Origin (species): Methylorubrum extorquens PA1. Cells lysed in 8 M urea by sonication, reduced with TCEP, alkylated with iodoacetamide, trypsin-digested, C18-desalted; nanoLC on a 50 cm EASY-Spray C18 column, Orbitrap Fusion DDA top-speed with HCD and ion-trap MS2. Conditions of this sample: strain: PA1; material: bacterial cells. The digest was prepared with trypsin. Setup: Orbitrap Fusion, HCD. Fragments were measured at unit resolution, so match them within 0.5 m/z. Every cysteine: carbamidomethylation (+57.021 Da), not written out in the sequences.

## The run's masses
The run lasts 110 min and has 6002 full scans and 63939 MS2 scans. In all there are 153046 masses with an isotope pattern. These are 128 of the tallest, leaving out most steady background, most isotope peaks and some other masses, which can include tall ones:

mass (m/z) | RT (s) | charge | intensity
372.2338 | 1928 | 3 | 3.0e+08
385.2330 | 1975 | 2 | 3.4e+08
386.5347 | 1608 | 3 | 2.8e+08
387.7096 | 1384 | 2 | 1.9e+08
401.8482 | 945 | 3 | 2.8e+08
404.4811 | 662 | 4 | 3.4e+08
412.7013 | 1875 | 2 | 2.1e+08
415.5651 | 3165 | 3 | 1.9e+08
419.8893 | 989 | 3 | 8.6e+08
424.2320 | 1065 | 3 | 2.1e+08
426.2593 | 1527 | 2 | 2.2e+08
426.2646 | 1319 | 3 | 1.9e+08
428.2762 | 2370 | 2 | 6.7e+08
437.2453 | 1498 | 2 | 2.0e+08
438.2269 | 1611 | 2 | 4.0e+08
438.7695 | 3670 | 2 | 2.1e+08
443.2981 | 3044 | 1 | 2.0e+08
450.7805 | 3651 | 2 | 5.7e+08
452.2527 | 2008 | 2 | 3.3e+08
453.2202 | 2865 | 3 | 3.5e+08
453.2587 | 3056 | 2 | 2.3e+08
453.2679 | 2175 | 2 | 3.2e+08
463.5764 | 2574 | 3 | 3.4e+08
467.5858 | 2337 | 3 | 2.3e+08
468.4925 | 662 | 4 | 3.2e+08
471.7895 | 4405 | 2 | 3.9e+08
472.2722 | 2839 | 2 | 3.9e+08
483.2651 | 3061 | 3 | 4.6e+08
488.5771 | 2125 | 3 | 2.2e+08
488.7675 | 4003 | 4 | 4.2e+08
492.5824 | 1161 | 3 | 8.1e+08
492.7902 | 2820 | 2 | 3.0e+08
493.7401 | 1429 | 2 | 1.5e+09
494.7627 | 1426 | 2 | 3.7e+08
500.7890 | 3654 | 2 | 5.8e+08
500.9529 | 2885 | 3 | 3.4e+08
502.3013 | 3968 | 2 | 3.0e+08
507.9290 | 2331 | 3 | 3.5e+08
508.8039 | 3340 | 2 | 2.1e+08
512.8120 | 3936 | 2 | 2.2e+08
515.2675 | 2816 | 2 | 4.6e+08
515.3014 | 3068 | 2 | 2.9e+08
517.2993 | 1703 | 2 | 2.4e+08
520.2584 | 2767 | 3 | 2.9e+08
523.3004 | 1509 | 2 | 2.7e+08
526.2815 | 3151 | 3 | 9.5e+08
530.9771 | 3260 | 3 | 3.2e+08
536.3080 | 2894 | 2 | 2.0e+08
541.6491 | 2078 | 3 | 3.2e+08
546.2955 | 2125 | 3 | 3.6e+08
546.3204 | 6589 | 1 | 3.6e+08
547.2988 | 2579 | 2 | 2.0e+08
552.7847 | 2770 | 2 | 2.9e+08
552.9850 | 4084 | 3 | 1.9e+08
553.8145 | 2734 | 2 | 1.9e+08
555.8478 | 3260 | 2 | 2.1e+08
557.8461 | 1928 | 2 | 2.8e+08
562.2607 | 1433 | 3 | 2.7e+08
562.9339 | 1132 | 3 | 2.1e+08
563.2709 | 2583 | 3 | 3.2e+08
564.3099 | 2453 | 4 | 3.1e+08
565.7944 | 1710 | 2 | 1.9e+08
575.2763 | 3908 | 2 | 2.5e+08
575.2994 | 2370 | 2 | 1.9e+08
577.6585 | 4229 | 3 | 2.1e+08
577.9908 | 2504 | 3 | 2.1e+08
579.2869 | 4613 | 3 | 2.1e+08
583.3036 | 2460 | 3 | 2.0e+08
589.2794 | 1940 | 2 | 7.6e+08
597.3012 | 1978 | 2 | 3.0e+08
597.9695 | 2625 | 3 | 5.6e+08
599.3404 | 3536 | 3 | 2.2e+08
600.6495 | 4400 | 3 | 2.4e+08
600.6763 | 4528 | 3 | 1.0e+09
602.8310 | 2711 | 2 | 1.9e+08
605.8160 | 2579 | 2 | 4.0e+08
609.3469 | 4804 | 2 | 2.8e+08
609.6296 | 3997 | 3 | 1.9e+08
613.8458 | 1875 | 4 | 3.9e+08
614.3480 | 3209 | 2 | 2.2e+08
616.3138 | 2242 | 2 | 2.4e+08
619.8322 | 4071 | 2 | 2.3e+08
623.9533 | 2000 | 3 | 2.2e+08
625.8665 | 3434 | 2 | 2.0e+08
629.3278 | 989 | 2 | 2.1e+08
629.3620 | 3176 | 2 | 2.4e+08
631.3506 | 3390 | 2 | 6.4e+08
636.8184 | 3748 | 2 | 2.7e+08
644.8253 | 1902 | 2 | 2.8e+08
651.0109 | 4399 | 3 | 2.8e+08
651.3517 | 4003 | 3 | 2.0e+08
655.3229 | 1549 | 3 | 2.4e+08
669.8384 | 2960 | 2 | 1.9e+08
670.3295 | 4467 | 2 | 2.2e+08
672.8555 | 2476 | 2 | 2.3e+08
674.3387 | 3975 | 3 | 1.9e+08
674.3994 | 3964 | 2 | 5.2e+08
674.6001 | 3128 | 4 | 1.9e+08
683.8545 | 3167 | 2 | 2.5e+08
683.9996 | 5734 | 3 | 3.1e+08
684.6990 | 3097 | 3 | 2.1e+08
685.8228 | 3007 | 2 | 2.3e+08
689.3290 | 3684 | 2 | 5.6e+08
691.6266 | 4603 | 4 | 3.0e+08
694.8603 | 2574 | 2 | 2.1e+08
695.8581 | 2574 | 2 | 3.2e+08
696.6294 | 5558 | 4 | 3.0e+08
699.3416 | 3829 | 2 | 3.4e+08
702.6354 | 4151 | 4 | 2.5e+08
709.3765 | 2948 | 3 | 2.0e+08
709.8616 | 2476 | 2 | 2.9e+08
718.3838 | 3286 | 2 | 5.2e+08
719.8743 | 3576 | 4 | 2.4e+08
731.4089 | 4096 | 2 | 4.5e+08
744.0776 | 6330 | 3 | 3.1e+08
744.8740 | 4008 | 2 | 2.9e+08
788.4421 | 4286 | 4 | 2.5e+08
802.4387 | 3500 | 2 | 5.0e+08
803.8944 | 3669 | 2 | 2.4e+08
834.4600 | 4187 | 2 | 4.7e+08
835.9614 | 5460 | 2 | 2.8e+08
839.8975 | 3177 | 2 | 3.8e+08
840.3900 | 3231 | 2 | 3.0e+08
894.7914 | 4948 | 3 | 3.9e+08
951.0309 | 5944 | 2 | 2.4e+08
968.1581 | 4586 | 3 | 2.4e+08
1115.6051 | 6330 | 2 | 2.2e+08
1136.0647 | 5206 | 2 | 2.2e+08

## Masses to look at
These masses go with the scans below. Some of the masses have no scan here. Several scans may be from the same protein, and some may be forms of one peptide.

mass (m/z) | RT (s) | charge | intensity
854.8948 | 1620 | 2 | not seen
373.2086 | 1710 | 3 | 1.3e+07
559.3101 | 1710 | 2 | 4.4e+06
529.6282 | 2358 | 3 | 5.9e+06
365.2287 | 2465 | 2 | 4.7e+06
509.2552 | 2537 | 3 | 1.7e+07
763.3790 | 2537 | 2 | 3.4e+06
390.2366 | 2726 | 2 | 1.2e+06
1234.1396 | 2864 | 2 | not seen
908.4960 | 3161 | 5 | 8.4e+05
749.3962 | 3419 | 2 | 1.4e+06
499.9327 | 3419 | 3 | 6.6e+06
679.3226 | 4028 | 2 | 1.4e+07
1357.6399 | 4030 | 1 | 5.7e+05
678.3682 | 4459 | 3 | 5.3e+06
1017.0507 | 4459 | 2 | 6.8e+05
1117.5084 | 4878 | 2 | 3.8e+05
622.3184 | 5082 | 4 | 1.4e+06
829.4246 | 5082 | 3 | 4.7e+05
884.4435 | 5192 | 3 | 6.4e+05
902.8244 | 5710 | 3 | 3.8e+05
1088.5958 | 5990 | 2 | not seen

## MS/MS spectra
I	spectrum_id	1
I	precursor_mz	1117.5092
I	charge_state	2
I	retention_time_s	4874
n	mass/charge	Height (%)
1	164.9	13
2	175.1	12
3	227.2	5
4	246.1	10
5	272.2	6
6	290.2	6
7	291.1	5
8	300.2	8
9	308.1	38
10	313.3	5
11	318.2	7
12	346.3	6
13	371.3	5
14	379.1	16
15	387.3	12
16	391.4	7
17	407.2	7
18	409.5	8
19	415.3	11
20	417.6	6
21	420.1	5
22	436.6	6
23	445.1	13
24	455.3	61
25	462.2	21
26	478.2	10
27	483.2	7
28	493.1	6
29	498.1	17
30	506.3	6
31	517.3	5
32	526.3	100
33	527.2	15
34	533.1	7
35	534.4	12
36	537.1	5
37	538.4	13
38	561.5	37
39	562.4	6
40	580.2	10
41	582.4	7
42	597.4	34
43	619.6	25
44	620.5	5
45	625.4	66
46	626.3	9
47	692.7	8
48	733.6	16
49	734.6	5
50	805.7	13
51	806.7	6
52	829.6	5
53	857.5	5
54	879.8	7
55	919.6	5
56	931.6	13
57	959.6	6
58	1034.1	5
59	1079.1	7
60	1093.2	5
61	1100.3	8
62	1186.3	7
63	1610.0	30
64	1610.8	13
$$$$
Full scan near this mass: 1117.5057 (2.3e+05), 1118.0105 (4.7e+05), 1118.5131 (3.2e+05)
Assignments:
* 175.1 = y1
* 246.1 = y2
* 409.5 = y3
* 619.6 = y5
* 733.6 = y6
* 931.6 = y8
* 1610.0 = y13
* 805.7 = y13²⁺
* 308.1 = b2
* 455.3 = b3
* 526.3 = b4
* 625.4 = b5
* 391.4 = y3-H2O
* 290.2 = b2-H2O
* 597.4 = a5
* 527.2 = b4 13C
* 620.5 = y5 13C
* 626.3 = b5 13C
* 734.6 = y6 13C
* 1610.8 = y13 13C
Candidate: M(+15.99)CFAVPCEEYVVNPIYAR
Match confidence: very strong
Protein: Citrate synthase (gltA, A0A1S1NWJ6, Methylorubrum extorquens)

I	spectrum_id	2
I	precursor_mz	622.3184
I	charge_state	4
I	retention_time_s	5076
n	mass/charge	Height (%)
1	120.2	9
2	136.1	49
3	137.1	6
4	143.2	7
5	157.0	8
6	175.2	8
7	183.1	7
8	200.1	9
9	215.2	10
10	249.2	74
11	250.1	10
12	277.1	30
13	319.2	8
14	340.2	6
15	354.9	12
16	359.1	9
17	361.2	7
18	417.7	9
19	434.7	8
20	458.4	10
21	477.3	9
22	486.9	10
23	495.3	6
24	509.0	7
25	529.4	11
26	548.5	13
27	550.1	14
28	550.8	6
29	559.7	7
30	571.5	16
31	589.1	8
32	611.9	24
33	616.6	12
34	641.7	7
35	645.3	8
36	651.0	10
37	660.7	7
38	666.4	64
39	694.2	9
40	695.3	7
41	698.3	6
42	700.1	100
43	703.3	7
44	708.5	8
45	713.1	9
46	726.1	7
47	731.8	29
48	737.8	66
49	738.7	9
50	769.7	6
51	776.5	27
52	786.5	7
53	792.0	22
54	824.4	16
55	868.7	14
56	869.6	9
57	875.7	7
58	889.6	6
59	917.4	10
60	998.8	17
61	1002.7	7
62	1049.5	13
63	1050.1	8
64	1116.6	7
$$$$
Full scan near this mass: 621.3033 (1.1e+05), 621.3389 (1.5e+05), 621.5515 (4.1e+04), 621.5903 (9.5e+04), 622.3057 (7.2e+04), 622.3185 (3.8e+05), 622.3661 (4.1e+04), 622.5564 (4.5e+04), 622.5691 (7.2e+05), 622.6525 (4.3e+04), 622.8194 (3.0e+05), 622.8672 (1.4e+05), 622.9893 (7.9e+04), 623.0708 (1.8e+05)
Assignments:
* 175.2 = y1
* 359.1 = y3
* 458.4 = y4
* 571.5 = y5
* 708.5 = y6
* 354.9 = y6²⁺
* 868.7 = y7
* 548.5 = y9²⁺
* 641.7 = y11²⁺
* 698.3 = y12²⁺
* 824.4 = y14²⁺
* 917.4 = y16²⁺
* 611.9 = y16³⁺
* 998.8 = y17²⁺
* 666.4 = y17³⁺
* 1049.5 = y18²⁺
* 700.1 = y18³⁺
* 737.8 = y19³⁺
* 792.0 = y20³⁺
* 277.1 = b2
* 249.2 = a2
* 136.1 = immonium Y
* 869.6 = y7 13C
Candidate: IYITYGEHDLADNICHLVLAR
Match confidence: very strong
Protein: 3-methylmercaptopropionyl-CoA dehydrogenase (KEC54_23040, A0AAX3WFE2, Methylorubrum extorquens)

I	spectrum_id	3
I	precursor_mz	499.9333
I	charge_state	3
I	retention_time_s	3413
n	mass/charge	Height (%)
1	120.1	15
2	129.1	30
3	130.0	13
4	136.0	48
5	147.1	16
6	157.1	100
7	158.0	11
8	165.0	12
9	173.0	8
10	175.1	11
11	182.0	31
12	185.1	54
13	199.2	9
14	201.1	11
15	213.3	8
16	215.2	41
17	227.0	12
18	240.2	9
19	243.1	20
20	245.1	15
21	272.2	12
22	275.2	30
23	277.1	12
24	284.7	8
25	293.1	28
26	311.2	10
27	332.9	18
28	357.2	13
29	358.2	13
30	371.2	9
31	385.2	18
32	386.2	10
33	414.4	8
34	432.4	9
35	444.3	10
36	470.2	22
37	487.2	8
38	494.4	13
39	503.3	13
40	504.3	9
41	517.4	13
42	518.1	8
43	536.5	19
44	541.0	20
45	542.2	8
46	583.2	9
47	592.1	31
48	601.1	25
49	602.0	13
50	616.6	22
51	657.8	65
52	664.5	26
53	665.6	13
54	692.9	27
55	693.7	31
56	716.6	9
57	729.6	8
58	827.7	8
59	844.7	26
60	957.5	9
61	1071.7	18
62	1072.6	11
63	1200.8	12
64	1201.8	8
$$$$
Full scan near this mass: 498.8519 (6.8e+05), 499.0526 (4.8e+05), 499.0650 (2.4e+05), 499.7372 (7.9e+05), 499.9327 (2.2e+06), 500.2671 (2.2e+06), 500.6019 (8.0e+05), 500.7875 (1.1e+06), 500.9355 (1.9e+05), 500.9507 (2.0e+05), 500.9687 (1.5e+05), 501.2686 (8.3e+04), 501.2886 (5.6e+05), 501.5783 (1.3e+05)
Assignments:
* 147.1 = y1
* 275.2 = y2
* 517.4 = y4
* 664.5 = y5
* 332.9 = y5²⁺
* 414.4 = y6²⁺
* 1071.7 = y8
* 536.5 = y8²⁺
* 1200.8 = y9
* 601.1 = y9²⁺
* 657.8 = y10²⁺
* 692.9 = y11²⁺
* 185.1 = b2
* 129.1 = y1-H2O
* 157.1 = a2
* 120.1 = immonium F
* 136.0 = immonium Y
* 665.6 = y5 13C
* 1072.6 = y8 13C
* 1201.8 = y9 13C
Candidate: IALEDEYFIEKK
Match confidence: very strong
Protein: Citrate synthase (gltA, A0A1S1NWJ6, Methylorubrum extorquens)

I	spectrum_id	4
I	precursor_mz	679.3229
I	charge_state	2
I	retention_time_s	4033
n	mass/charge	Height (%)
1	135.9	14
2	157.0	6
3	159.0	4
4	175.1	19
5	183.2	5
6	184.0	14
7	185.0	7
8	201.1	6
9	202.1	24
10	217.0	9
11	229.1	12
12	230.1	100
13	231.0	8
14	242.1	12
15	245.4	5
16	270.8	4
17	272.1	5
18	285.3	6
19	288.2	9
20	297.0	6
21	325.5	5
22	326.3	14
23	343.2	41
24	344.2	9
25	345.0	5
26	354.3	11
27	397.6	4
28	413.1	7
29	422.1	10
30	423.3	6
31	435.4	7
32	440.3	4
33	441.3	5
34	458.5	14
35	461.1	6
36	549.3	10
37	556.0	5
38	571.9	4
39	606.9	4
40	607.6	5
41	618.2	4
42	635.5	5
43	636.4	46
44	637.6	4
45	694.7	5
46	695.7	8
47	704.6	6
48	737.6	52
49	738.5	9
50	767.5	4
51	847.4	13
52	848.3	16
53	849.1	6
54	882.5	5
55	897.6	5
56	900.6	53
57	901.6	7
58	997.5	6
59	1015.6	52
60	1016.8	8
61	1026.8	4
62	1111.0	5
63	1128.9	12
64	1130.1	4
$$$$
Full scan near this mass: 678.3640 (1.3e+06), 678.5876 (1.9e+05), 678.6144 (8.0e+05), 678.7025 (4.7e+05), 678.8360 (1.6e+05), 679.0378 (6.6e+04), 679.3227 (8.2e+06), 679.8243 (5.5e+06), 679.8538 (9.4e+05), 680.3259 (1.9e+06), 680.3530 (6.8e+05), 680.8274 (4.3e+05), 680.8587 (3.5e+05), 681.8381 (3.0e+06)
Assignments:
* 175.1 = y1
* 288.2 = y2
* 435.4 = y3
* 549.3 = y4
* 636.4 = y5
* 737.6 = y6
* 900.6 = y7
* 1015.6 = y8
* 1128.9 = y9
* 230.1 = b2
* 343.2 = b3
* 458.5 = b4
* 882.5 = y7-H2O
* 997.5 = y8-H2O
* 326.3 = b3-NH3
* 440.3 = b4-H2O
* 441.3 = b4-NH3
* 202.1 = a2
* 637.6 = y5 13C
* 738.5 = y6 13C
* 901.6 = y7 13C
* 1016.8 = y8 13C
* 1130.1 = y9 13C
Candidate: NDLDYTSNFLR
Match confidence: very strong
Protein: Citrate synthase (gltA, A0A1S1NWJ6, Methylorubrum extorquens)

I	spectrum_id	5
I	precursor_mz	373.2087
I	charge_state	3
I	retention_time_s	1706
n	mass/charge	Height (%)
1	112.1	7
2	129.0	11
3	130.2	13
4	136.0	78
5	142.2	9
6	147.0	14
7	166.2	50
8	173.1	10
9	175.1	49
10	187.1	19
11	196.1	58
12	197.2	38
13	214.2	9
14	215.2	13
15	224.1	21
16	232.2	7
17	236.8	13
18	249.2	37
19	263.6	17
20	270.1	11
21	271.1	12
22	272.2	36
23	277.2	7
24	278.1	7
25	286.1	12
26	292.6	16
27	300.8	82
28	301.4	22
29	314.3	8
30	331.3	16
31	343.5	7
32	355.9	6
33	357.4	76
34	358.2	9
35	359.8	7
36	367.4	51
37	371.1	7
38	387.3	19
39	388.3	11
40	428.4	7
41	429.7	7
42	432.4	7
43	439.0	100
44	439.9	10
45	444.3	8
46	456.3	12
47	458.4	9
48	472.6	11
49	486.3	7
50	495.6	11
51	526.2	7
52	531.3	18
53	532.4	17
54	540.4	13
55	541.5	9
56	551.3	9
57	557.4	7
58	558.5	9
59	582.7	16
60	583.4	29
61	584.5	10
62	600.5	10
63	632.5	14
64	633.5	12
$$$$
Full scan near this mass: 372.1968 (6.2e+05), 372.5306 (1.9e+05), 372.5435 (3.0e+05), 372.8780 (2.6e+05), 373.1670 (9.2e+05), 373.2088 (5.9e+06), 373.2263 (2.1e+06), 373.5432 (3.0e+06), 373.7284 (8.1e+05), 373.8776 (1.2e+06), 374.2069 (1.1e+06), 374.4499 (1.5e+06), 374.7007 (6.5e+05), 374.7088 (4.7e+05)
Assignments:
* 175.1 = y1
* 331.3 = y2
* 166.2 = y2²⁺
* 272.2 = y4²⁺
* 600.5 = y5
* 300.8 = y5²⁺
* 357.4 = y6²⁺
* 439.0 = y7²⁺
* 495.6 = y8²⁺
* 472.6 = b8²⁺
* 429.7 = y7-H2O²⁺
* 486.3 = y8-H2O²⁺
* 387.3 = b3-H2O
* 557.4 = b5-H2O
* 214.2 = a2
* 224.1 = b2-H2O or y3²⁺
* 367.4 = parent-H2O³⁺
* 136.0 = immonium Y
Candidate: QLYIGPDRR
Match confidence: very strong
Protein: Citrate synthase (gltA, A0A1S1NWJ6, Methylorubrum extorquens)

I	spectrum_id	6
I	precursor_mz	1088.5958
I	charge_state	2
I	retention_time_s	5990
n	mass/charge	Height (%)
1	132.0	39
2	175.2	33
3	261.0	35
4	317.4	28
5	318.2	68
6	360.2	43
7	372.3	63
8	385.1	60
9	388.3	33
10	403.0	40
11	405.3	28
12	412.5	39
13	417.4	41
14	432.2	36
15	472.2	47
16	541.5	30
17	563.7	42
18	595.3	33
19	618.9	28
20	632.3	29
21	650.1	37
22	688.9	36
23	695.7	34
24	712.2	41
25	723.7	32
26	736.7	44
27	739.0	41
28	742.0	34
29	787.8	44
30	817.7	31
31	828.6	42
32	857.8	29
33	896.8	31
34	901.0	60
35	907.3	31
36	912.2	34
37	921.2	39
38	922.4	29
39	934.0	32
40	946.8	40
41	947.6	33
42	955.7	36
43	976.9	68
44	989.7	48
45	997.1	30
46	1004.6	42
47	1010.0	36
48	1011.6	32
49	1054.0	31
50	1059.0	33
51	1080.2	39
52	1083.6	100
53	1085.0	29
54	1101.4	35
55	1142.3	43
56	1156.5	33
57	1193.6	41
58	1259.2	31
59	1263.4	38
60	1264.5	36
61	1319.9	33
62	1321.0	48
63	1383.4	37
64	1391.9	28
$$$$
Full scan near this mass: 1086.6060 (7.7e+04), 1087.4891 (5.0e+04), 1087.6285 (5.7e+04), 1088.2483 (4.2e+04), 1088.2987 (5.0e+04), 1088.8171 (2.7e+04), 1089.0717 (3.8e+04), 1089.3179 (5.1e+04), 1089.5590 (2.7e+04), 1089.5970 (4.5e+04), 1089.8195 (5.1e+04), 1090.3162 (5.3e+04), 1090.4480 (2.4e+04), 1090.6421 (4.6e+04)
Assignments:
* 317.4 = y3
* 388.3 = y4
* 1319.9 = y14
* 261.0 = b2
* 318.2 = b3
* 857.8 = b9
Candidate: LFGLVQGAACLATAGLASSAAVK
Match confidence: strong
Protein: 3-methylmercaptopropionyl-CoA dehydrogenase (KEC54_23040, A0AAX3WFE2, Methylorubrum extorquens)

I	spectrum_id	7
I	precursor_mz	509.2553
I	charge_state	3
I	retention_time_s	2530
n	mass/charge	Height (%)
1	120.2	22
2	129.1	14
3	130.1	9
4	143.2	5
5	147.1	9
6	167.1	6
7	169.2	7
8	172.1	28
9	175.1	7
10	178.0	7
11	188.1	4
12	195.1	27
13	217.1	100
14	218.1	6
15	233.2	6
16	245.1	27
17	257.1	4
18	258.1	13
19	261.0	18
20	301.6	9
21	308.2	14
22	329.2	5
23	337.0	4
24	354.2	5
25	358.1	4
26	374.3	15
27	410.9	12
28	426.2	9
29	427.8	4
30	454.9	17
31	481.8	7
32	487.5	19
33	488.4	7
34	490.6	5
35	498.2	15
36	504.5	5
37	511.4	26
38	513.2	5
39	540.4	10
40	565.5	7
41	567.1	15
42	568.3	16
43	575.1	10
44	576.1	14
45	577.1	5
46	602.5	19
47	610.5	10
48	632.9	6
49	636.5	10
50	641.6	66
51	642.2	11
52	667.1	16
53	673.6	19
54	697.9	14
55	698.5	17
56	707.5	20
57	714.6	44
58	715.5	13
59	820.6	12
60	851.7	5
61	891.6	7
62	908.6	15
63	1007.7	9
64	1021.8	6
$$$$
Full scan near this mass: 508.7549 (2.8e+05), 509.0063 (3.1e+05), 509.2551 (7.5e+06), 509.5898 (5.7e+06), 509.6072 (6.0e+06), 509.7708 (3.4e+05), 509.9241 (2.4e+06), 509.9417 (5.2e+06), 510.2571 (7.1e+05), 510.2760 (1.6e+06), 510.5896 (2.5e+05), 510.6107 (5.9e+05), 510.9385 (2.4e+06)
Assignments:
* 147.1 = y1
* 374.3 = y3
* 714.6 = y6
* 426.2 = y7²⁺
* 908.6 = y8
* 454.9 = y8²⁺
* 1021.8 = y9
* 511.4 = y9²⁺
* 576.1 = y10²⁺
* 641.6 = y11²⁺
* 697.9 = y12²⁺
* 245.1 = b2
* 129.1 = y1-H2O
* 257.1 = y2-H2O
* 258.1 = y2-NH3
* 329.2 = b6-H2O²⁺
* 217.1 = a2
* 715.5 = y6 13C
Candidate: MLMEIGHPENVQK
Match confidence: very strong
Protein: Citrate synthase (gltA, A0A1S1NWJ6, Methylorubrum extorquens)

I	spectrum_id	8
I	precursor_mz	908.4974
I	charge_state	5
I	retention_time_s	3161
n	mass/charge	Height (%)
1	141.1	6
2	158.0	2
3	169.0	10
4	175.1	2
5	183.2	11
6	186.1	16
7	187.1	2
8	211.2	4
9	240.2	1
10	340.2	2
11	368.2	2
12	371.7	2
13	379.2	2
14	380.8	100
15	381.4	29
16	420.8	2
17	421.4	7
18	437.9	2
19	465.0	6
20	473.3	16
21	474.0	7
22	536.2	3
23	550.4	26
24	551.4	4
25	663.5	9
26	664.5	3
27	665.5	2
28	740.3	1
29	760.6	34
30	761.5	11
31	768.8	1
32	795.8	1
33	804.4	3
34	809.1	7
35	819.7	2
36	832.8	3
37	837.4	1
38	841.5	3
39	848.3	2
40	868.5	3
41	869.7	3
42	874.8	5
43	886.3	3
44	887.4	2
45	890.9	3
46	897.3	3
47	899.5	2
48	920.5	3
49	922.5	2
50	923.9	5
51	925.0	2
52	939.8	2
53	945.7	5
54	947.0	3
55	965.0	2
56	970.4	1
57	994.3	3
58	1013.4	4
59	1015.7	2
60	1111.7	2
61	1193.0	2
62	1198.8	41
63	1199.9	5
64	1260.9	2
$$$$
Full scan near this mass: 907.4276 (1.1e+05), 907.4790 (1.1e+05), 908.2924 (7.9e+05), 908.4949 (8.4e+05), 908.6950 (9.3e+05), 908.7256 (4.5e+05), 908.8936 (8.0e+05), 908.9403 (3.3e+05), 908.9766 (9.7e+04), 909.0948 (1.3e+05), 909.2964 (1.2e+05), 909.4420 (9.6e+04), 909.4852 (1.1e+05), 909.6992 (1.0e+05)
Assignments: no assignments
Candidate: no reliable match

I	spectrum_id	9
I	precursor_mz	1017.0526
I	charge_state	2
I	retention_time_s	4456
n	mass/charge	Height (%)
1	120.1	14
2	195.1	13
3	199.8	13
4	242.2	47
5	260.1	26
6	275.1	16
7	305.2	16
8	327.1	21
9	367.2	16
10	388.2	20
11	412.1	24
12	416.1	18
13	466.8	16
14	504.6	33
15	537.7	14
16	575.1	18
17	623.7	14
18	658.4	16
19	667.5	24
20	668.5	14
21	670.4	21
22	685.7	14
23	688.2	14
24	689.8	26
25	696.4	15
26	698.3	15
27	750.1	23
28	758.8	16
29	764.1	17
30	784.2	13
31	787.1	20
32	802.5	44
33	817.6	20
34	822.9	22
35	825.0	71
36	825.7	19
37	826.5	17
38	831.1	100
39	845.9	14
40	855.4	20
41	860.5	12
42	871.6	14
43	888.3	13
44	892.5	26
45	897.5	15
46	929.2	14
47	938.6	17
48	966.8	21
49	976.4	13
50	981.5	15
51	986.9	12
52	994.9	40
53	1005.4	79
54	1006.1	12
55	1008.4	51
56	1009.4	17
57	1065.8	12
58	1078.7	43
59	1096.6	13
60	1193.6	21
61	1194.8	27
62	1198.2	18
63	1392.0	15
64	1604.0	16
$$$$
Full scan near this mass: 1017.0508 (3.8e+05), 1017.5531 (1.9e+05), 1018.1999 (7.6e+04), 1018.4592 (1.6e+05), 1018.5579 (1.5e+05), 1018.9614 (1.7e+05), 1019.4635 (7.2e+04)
Assignments:
* 305.2 = y3
* 504.6 = y5
* 667.5 = y6
* 1078.7 = y10
* 1193.6 = y11
* 1392.0 = y13
* 696.4 = y13²⁺
* 1604.0 = y15
* 802.5 = y15²⁺
* 831.1 = y16²⁺
* 966.8 = y19²⁺
* 260.1 = b3
* 242.2 = b3-H2O
* 412.1 = b5-H2O
* 1008.4 = parent-H2O²⁺
Candidate: TGTIGPDVVDIGKLYAQTGK
Match confidence: very strong
Protein: Citrate synthase (gltA, A0A1S1NWJ6, Methylorubrum extorquens)

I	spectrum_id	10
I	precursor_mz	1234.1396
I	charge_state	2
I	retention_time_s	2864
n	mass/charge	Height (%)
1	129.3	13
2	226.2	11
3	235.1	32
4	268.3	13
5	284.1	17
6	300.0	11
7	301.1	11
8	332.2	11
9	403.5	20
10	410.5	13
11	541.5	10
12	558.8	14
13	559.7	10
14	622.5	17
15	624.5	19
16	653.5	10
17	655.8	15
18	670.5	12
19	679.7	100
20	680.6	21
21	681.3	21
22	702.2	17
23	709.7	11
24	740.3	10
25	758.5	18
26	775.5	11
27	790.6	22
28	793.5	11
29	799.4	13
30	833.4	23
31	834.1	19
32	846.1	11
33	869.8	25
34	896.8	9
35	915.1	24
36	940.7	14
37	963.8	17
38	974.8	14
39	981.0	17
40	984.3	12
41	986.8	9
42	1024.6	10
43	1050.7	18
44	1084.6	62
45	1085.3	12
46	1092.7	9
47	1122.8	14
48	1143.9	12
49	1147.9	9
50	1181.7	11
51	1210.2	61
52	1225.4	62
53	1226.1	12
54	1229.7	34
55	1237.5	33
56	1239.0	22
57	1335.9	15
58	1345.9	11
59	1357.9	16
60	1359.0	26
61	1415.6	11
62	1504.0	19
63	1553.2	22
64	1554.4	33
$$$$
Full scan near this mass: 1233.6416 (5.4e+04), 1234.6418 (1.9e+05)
Assignments:
* 1092.7 = y10
* 1229.7 = y11
* 1415.6 = y13
* 541.5 = b5
* 1122.8 = b10
* 1504.0 = b13
* 410.5 = b4-H2O
* 670.5 = b6-H2O
* 896.8 = b8-H2O
* 1357.9 = b12-NH3
* 963.8 = y9 or y17²⁺
Candidate: ALDKIFILHADHEQNASTSTVR isolated at M+1
Match confidence: weak
Protein: Citrate synthase (gltA, A0A1S1NWJ6, Methylorubrum extorquens), if the peptide is right

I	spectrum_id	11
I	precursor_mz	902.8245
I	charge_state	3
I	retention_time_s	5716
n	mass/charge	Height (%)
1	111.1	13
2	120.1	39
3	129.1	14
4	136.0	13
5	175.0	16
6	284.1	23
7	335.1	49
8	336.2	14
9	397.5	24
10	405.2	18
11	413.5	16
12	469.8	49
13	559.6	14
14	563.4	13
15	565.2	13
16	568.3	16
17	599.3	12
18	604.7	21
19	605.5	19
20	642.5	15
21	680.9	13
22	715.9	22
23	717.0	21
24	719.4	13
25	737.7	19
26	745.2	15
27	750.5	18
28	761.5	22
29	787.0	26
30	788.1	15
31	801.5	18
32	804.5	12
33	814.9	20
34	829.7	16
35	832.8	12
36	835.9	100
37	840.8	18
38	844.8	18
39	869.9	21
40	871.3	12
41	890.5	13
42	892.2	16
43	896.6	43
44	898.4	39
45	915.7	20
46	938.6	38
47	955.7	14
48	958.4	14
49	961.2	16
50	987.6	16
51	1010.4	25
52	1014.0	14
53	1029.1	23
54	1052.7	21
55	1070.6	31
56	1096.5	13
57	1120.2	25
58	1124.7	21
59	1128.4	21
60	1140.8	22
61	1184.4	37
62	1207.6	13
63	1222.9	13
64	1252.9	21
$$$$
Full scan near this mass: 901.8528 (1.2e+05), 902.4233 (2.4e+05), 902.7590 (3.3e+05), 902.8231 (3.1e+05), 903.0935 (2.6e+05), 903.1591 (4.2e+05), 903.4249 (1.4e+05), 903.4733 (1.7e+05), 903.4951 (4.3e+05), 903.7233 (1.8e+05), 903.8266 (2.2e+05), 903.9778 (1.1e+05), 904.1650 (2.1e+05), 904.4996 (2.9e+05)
Assignments:
* 915.7 = y8
* 750.5 = y13²⁺
* 892.2 = y16²⁺
* 1014.0 = y18²⁺
* 1070.6 = y19²⁺
* 1184.4 = y21²⁺
* 1252.9 = y22²⁺
* 568.3 = b5
* 1207.6 = b11
* 604.7 = b11²⁺
* 896.6 = b16²⁺
* 961.2 = b17²⁺
* 129.1 = y1-H2O
* 599.3 = y5-NH3
* 898.4 = y8-NH3
* 1124.7 = y10-NH3
* 175.0 = a2
* 835.9 = y15²⁺ or y22³⁺
Candidate: TTHEVLNELGIKDDLLEVAVQLEK
Match confidence: strong
Protein: Citrate synthase (gltA, A0A1S1NWJ6, Methylorubrum extorquens)

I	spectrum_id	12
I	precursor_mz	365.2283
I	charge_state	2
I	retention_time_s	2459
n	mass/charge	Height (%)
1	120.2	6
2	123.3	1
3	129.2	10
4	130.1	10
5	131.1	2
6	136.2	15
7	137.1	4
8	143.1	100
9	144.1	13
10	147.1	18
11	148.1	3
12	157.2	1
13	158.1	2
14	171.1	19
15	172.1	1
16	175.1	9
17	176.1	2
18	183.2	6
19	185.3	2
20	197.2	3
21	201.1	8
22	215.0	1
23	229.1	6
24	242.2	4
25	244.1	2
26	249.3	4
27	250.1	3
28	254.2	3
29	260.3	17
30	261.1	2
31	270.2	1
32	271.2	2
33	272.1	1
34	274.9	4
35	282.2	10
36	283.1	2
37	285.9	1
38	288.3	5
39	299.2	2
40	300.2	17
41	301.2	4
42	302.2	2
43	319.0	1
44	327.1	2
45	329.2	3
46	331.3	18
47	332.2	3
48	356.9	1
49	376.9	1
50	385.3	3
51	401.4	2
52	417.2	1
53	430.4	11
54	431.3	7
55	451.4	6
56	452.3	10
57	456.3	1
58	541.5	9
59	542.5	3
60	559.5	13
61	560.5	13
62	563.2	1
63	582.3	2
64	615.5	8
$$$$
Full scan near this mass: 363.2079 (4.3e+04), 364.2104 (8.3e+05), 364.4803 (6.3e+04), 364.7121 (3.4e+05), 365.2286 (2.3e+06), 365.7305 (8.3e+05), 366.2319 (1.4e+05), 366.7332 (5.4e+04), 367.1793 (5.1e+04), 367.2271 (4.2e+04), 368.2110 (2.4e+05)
Assignments:
* 147.1 = y1
* 260.3 = y2
* 430.4 = y4
* 559.5 = y5
* 171.1 = b2
* 300.2 = b3
* 129.2 = y1-H2O
* 242.2 = y2-H2O
* 541.5 = y5-H2O
* 282.2 = b3-H2O
* 452.3 = b5-H2O
* 143.1 = a2
Candidate: VAEGLLK
Match confidence: moderate
Protein: 3-methylmercaptopropionyl-CoA dehydrogenase (KEC54_23040, A0AAX3WFE2, Methylorubrum extorquens), if the peptide is right

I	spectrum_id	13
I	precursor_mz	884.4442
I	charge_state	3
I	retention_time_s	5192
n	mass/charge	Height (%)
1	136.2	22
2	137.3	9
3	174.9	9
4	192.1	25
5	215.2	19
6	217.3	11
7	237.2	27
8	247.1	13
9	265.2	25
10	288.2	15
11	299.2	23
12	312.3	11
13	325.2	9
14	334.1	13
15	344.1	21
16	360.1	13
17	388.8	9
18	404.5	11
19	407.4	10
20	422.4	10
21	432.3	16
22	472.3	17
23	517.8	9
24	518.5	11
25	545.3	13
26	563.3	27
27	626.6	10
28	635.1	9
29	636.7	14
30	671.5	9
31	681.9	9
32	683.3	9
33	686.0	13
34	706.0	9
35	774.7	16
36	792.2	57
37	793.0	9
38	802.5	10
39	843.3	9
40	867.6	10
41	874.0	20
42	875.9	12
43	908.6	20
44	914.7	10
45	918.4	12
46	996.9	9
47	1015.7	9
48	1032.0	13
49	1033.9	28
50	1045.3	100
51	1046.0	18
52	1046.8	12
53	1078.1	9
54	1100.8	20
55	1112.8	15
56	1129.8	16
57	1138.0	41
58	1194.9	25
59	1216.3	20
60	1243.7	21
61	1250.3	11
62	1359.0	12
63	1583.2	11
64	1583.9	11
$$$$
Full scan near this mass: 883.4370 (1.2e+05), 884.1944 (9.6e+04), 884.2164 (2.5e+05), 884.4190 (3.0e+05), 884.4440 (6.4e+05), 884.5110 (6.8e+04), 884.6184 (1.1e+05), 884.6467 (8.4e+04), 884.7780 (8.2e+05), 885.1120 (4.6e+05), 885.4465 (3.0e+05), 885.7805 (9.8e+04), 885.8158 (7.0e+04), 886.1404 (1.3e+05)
Compared with scan 4, the neutral mass is about 1293.68 Da heavier. Recurring here: that scan's y1, y2 and y8.
Assignments:
* 174.9 = y1
* 288.2 = y2
* 1015.7 = y8
* 1243.7 = y10
* 792.2 = y13²⁺
* 996.9 = y16²⁺
* 1045.3 = y17²⁺
* 1138.0 = y19²⁺
* 265.2 = b2
* 563.3 = b5
* 247.1 = b2-H2O
* 360.1 = b3-H2O
* 545.3 = b5-H2O
* 867.6 = b15-H2O²⁺
* 237.2 = a2
* 136.2 = immonium Y
Candidate: YTIGQPFVYPKNDLDYTSNFLR
Match confidence: strong
Protein: Citrate synthase (gltA, A0A1S1NWJ6, Methylorubrum extorquens)

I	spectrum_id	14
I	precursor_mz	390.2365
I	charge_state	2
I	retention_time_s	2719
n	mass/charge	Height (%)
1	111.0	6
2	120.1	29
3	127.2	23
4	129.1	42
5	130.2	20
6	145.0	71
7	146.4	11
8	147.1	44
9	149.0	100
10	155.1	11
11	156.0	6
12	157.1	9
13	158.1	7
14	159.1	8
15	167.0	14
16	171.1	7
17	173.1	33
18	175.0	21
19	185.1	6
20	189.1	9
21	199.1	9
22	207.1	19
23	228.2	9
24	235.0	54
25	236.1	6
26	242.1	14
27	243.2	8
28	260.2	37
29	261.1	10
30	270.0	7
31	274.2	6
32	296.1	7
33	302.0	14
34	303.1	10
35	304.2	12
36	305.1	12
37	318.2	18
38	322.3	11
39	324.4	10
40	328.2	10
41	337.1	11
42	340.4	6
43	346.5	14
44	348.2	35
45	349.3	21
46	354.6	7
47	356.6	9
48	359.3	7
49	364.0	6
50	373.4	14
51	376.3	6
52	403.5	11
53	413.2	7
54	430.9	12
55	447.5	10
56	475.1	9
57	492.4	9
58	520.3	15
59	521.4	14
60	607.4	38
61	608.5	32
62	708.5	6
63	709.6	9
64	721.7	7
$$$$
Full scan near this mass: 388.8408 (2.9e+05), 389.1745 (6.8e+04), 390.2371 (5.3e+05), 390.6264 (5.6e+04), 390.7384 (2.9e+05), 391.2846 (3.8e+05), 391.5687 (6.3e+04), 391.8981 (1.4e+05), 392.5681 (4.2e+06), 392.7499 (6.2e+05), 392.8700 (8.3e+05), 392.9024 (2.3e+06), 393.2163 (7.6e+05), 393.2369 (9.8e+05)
Assignments:
* 147.1 = y1
* 260.2 = y2
* 373.4 = y3
* 607.4 = y5
* 304.2 = y5²⁺
* 708.5 = y6
* 173.1 = b2
* 129.1 = y1-H2O
* 155.1 = b2-H2O
* 242.1 = b3-H2O
* 492.4 = a5
* 520.3 = b5 or y4
* 120.1 = immonium F
Candidate: ATSFLLK
Match confidence: very strong
Protein: 3-methylmercaptopropionyl-CoA dehydrogenase (KEC54_23040, A0AAX3WFE2, Methylorubrum extorquens)

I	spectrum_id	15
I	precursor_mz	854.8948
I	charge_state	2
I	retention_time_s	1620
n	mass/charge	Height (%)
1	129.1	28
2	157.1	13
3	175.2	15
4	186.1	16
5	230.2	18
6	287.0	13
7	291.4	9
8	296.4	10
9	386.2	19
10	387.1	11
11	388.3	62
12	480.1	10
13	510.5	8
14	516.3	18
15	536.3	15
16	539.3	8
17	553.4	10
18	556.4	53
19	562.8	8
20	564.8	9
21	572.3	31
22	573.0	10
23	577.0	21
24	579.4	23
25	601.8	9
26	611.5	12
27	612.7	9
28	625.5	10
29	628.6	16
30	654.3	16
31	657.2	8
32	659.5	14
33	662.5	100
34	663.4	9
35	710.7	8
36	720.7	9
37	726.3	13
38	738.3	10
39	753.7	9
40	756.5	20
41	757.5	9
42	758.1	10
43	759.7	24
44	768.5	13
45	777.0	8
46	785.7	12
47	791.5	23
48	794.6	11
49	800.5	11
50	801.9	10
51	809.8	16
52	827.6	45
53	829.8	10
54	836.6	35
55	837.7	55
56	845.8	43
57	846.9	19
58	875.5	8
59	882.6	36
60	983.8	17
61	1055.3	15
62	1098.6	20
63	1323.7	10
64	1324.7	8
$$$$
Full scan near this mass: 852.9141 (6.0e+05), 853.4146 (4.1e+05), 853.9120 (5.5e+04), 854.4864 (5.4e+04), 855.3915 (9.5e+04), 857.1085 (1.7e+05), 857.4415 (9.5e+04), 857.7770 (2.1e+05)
Assignments:
* 291.4 = y3
* 388.3 = y4
* 556.4 = y6
* 785.7 = y8
* 882.6 = y9
* 983.8 = y10
* 1098.6 = y11
* 1323.7 = y13
* 662.5 = y13²⁺
* 777.0 = y15²⁺
* 157.1 = b2
* 386.2 = b4
* 611.5 = b6
* 726.3 = b7
* 827.6 = b8
* 129.1 = a2 or y1-H2O
* 845.8 = parent-H2O²⁺
* 1324.7 = y13 13C
Candidate: GVNDPQDTPNDPAPSGK
Match confidence: very strong
Protein: MotB family protein (KEC54_03470, A0AAX3WGJ7, Methylorubrum extorquens)

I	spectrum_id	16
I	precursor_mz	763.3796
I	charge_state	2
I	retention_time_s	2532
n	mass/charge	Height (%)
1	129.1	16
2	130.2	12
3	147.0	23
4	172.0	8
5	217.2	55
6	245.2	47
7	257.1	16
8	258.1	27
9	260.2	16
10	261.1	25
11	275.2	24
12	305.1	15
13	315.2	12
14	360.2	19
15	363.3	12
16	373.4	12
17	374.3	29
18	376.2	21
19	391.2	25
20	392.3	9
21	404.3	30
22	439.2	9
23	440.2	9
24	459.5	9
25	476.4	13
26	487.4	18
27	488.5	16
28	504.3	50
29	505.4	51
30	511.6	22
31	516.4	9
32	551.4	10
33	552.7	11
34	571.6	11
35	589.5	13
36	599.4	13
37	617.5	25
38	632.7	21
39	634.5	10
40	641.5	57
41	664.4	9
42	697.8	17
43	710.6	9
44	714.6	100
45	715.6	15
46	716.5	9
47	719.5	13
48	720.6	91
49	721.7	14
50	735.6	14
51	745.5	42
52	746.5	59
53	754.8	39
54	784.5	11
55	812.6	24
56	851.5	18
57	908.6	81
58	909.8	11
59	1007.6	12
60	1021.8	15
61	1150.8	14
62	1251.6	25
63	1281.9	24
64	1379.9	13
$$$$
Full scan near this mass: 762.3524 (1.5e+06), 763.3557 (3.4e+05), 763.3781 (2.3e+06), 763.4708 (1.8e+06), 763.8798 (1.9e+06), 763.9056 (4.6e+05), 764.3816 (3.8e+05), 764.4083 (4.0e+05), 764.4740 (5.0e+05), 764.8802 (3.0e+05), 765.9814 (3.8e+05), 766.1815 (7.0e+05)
Same neutral mass as scan 7, in a different charge state and at about the same time. Shared peaks include that scan's b2, y1, y3, y6, y8, y9, y9²⁺ and y11²⁺.
Assignments:
* 147.0 = y1
* 275.2 = y2
* 374.3 = y3
* 617.5 = y5
* 714.6 = y6
* 851.5 = y7
* 908.6 = y8
* 1021.8 = y9
* 511.6 = y9²⁺
* 1150.8 = y10
* 1281.9 = y11
* 641.5 = y11²⁺
* 245.2 = b2
* 376.2 = b3
* 505.4 = b4
* 812.6 = b7
* 1251.6 = b11
* 1379.9 = b12
* 257.1 = y2-H2O
* 599.4 = y5-H2O
* 487.4 = b4-H2O
* 217.2 = a2
* 754.8 = parent-H2O²⁺
* 715.6 = y6 13C
* 909.8 = y8 13C
Candidate: MLMEIGHPENVQK
Match confidence: very strong
Protein: Citrate synthase (gltA, A0A1S1NWJ6, Methylorubrum extorquens)

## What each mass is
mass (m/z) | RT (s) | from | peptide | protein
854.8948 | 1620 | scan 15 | GVNDPQDTPNDPAPSGK | MotB family protein (A0AAX3WGJ7)
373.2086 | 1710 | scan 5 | QLYIGPDRR | gltA
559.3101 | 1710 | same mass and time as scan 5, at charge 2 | QLYIGPDRR | gltA
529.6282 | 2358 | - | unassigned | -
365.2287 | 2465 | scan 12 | VAEGLLK (uncertain) | 3-methylmercaptopropionyl-CoA dehydrogenase (A0AAX3WFE2), if the peptide is right
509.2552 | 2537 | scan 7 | MLMEIGHPENVQK | gltA
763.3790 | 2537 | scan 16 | MLMEIGHPENVQK | gltA
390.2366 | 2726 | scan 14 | ATSFLLK | 3-methylmercaptopropionyl-CoA dehydrogenase (A0AAX3WFE2)
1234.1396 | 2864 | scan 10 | ALDKIFILHADHEQNASTSTVR isolated at M+1 (uncertain) | gltA, if the peptide is right
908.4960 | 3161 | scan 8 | unassigned | -
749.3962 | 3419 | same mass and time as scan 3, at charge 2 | IALEDEYFIEKK | gltA
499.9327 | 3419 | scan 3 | IALEDEYFIEKK | gltA
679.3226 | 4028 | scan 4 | NDLDYTSNFLR | gltA
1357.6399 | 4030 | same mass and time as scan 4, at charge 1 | NDLDYTSNFLR | gltA
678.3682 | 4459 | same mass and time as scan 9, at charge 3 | TGTIGPDVVDIGKLYAQTGK | gltA
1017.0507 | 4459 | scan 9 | TGTIGPDVVDIGKLYAQTGK | gltA
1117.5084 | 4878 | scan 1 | M(+15.99)CFAVPCEEYVVNPIYAR | gltA
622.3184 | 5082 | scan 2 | IYITYGEHDLADNICHLVLAR | 3-methylmercaptopropionyl-CoA dehydrogenase (A0AAX3WFE2)
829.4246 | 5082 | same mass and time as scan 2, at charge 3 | IYITYGEHDLADNICHLVLAR | 3-methylmercaptopropionyl-CoA dehydrogenase (A0AAX3WFE2)
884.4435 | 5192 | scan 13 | YTIGQPFVYPKNDLDYTSNFLR | gltA
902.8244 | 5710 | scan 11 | TTHEVLNELGIKDDLLEVAVQLEK | gltA
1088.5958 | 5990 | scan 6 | LFGLVQGAACLATAGLASSAAVK | 3-methylmercaptopropionyl-CoA dehydrogenase (A0AAX3WFE2)

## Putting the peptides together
- Scans 1, 3, 4, 5, 7, 9, 11, 13 and 16: 8 peptides of Citrate synthase (gltA, A0A1S1NWJ6, Methylorubrum extorquens). These scans cover residues 21-40, 179-218, 275-287, 322-357 and 412-420 of its 429 residues. Scan 10 may belong here too.
- Scans 2, 6 and 14: 3 peptides of 3-methylmercaptopropionyl-CoA dehydrogenase (KEC54_23040, A0AAX3WFE2, Methylorubrum extorquens). These scans cover residues 193-213, 490-496 and 516-538 of its 587 residues. Scan 12 may belong here too.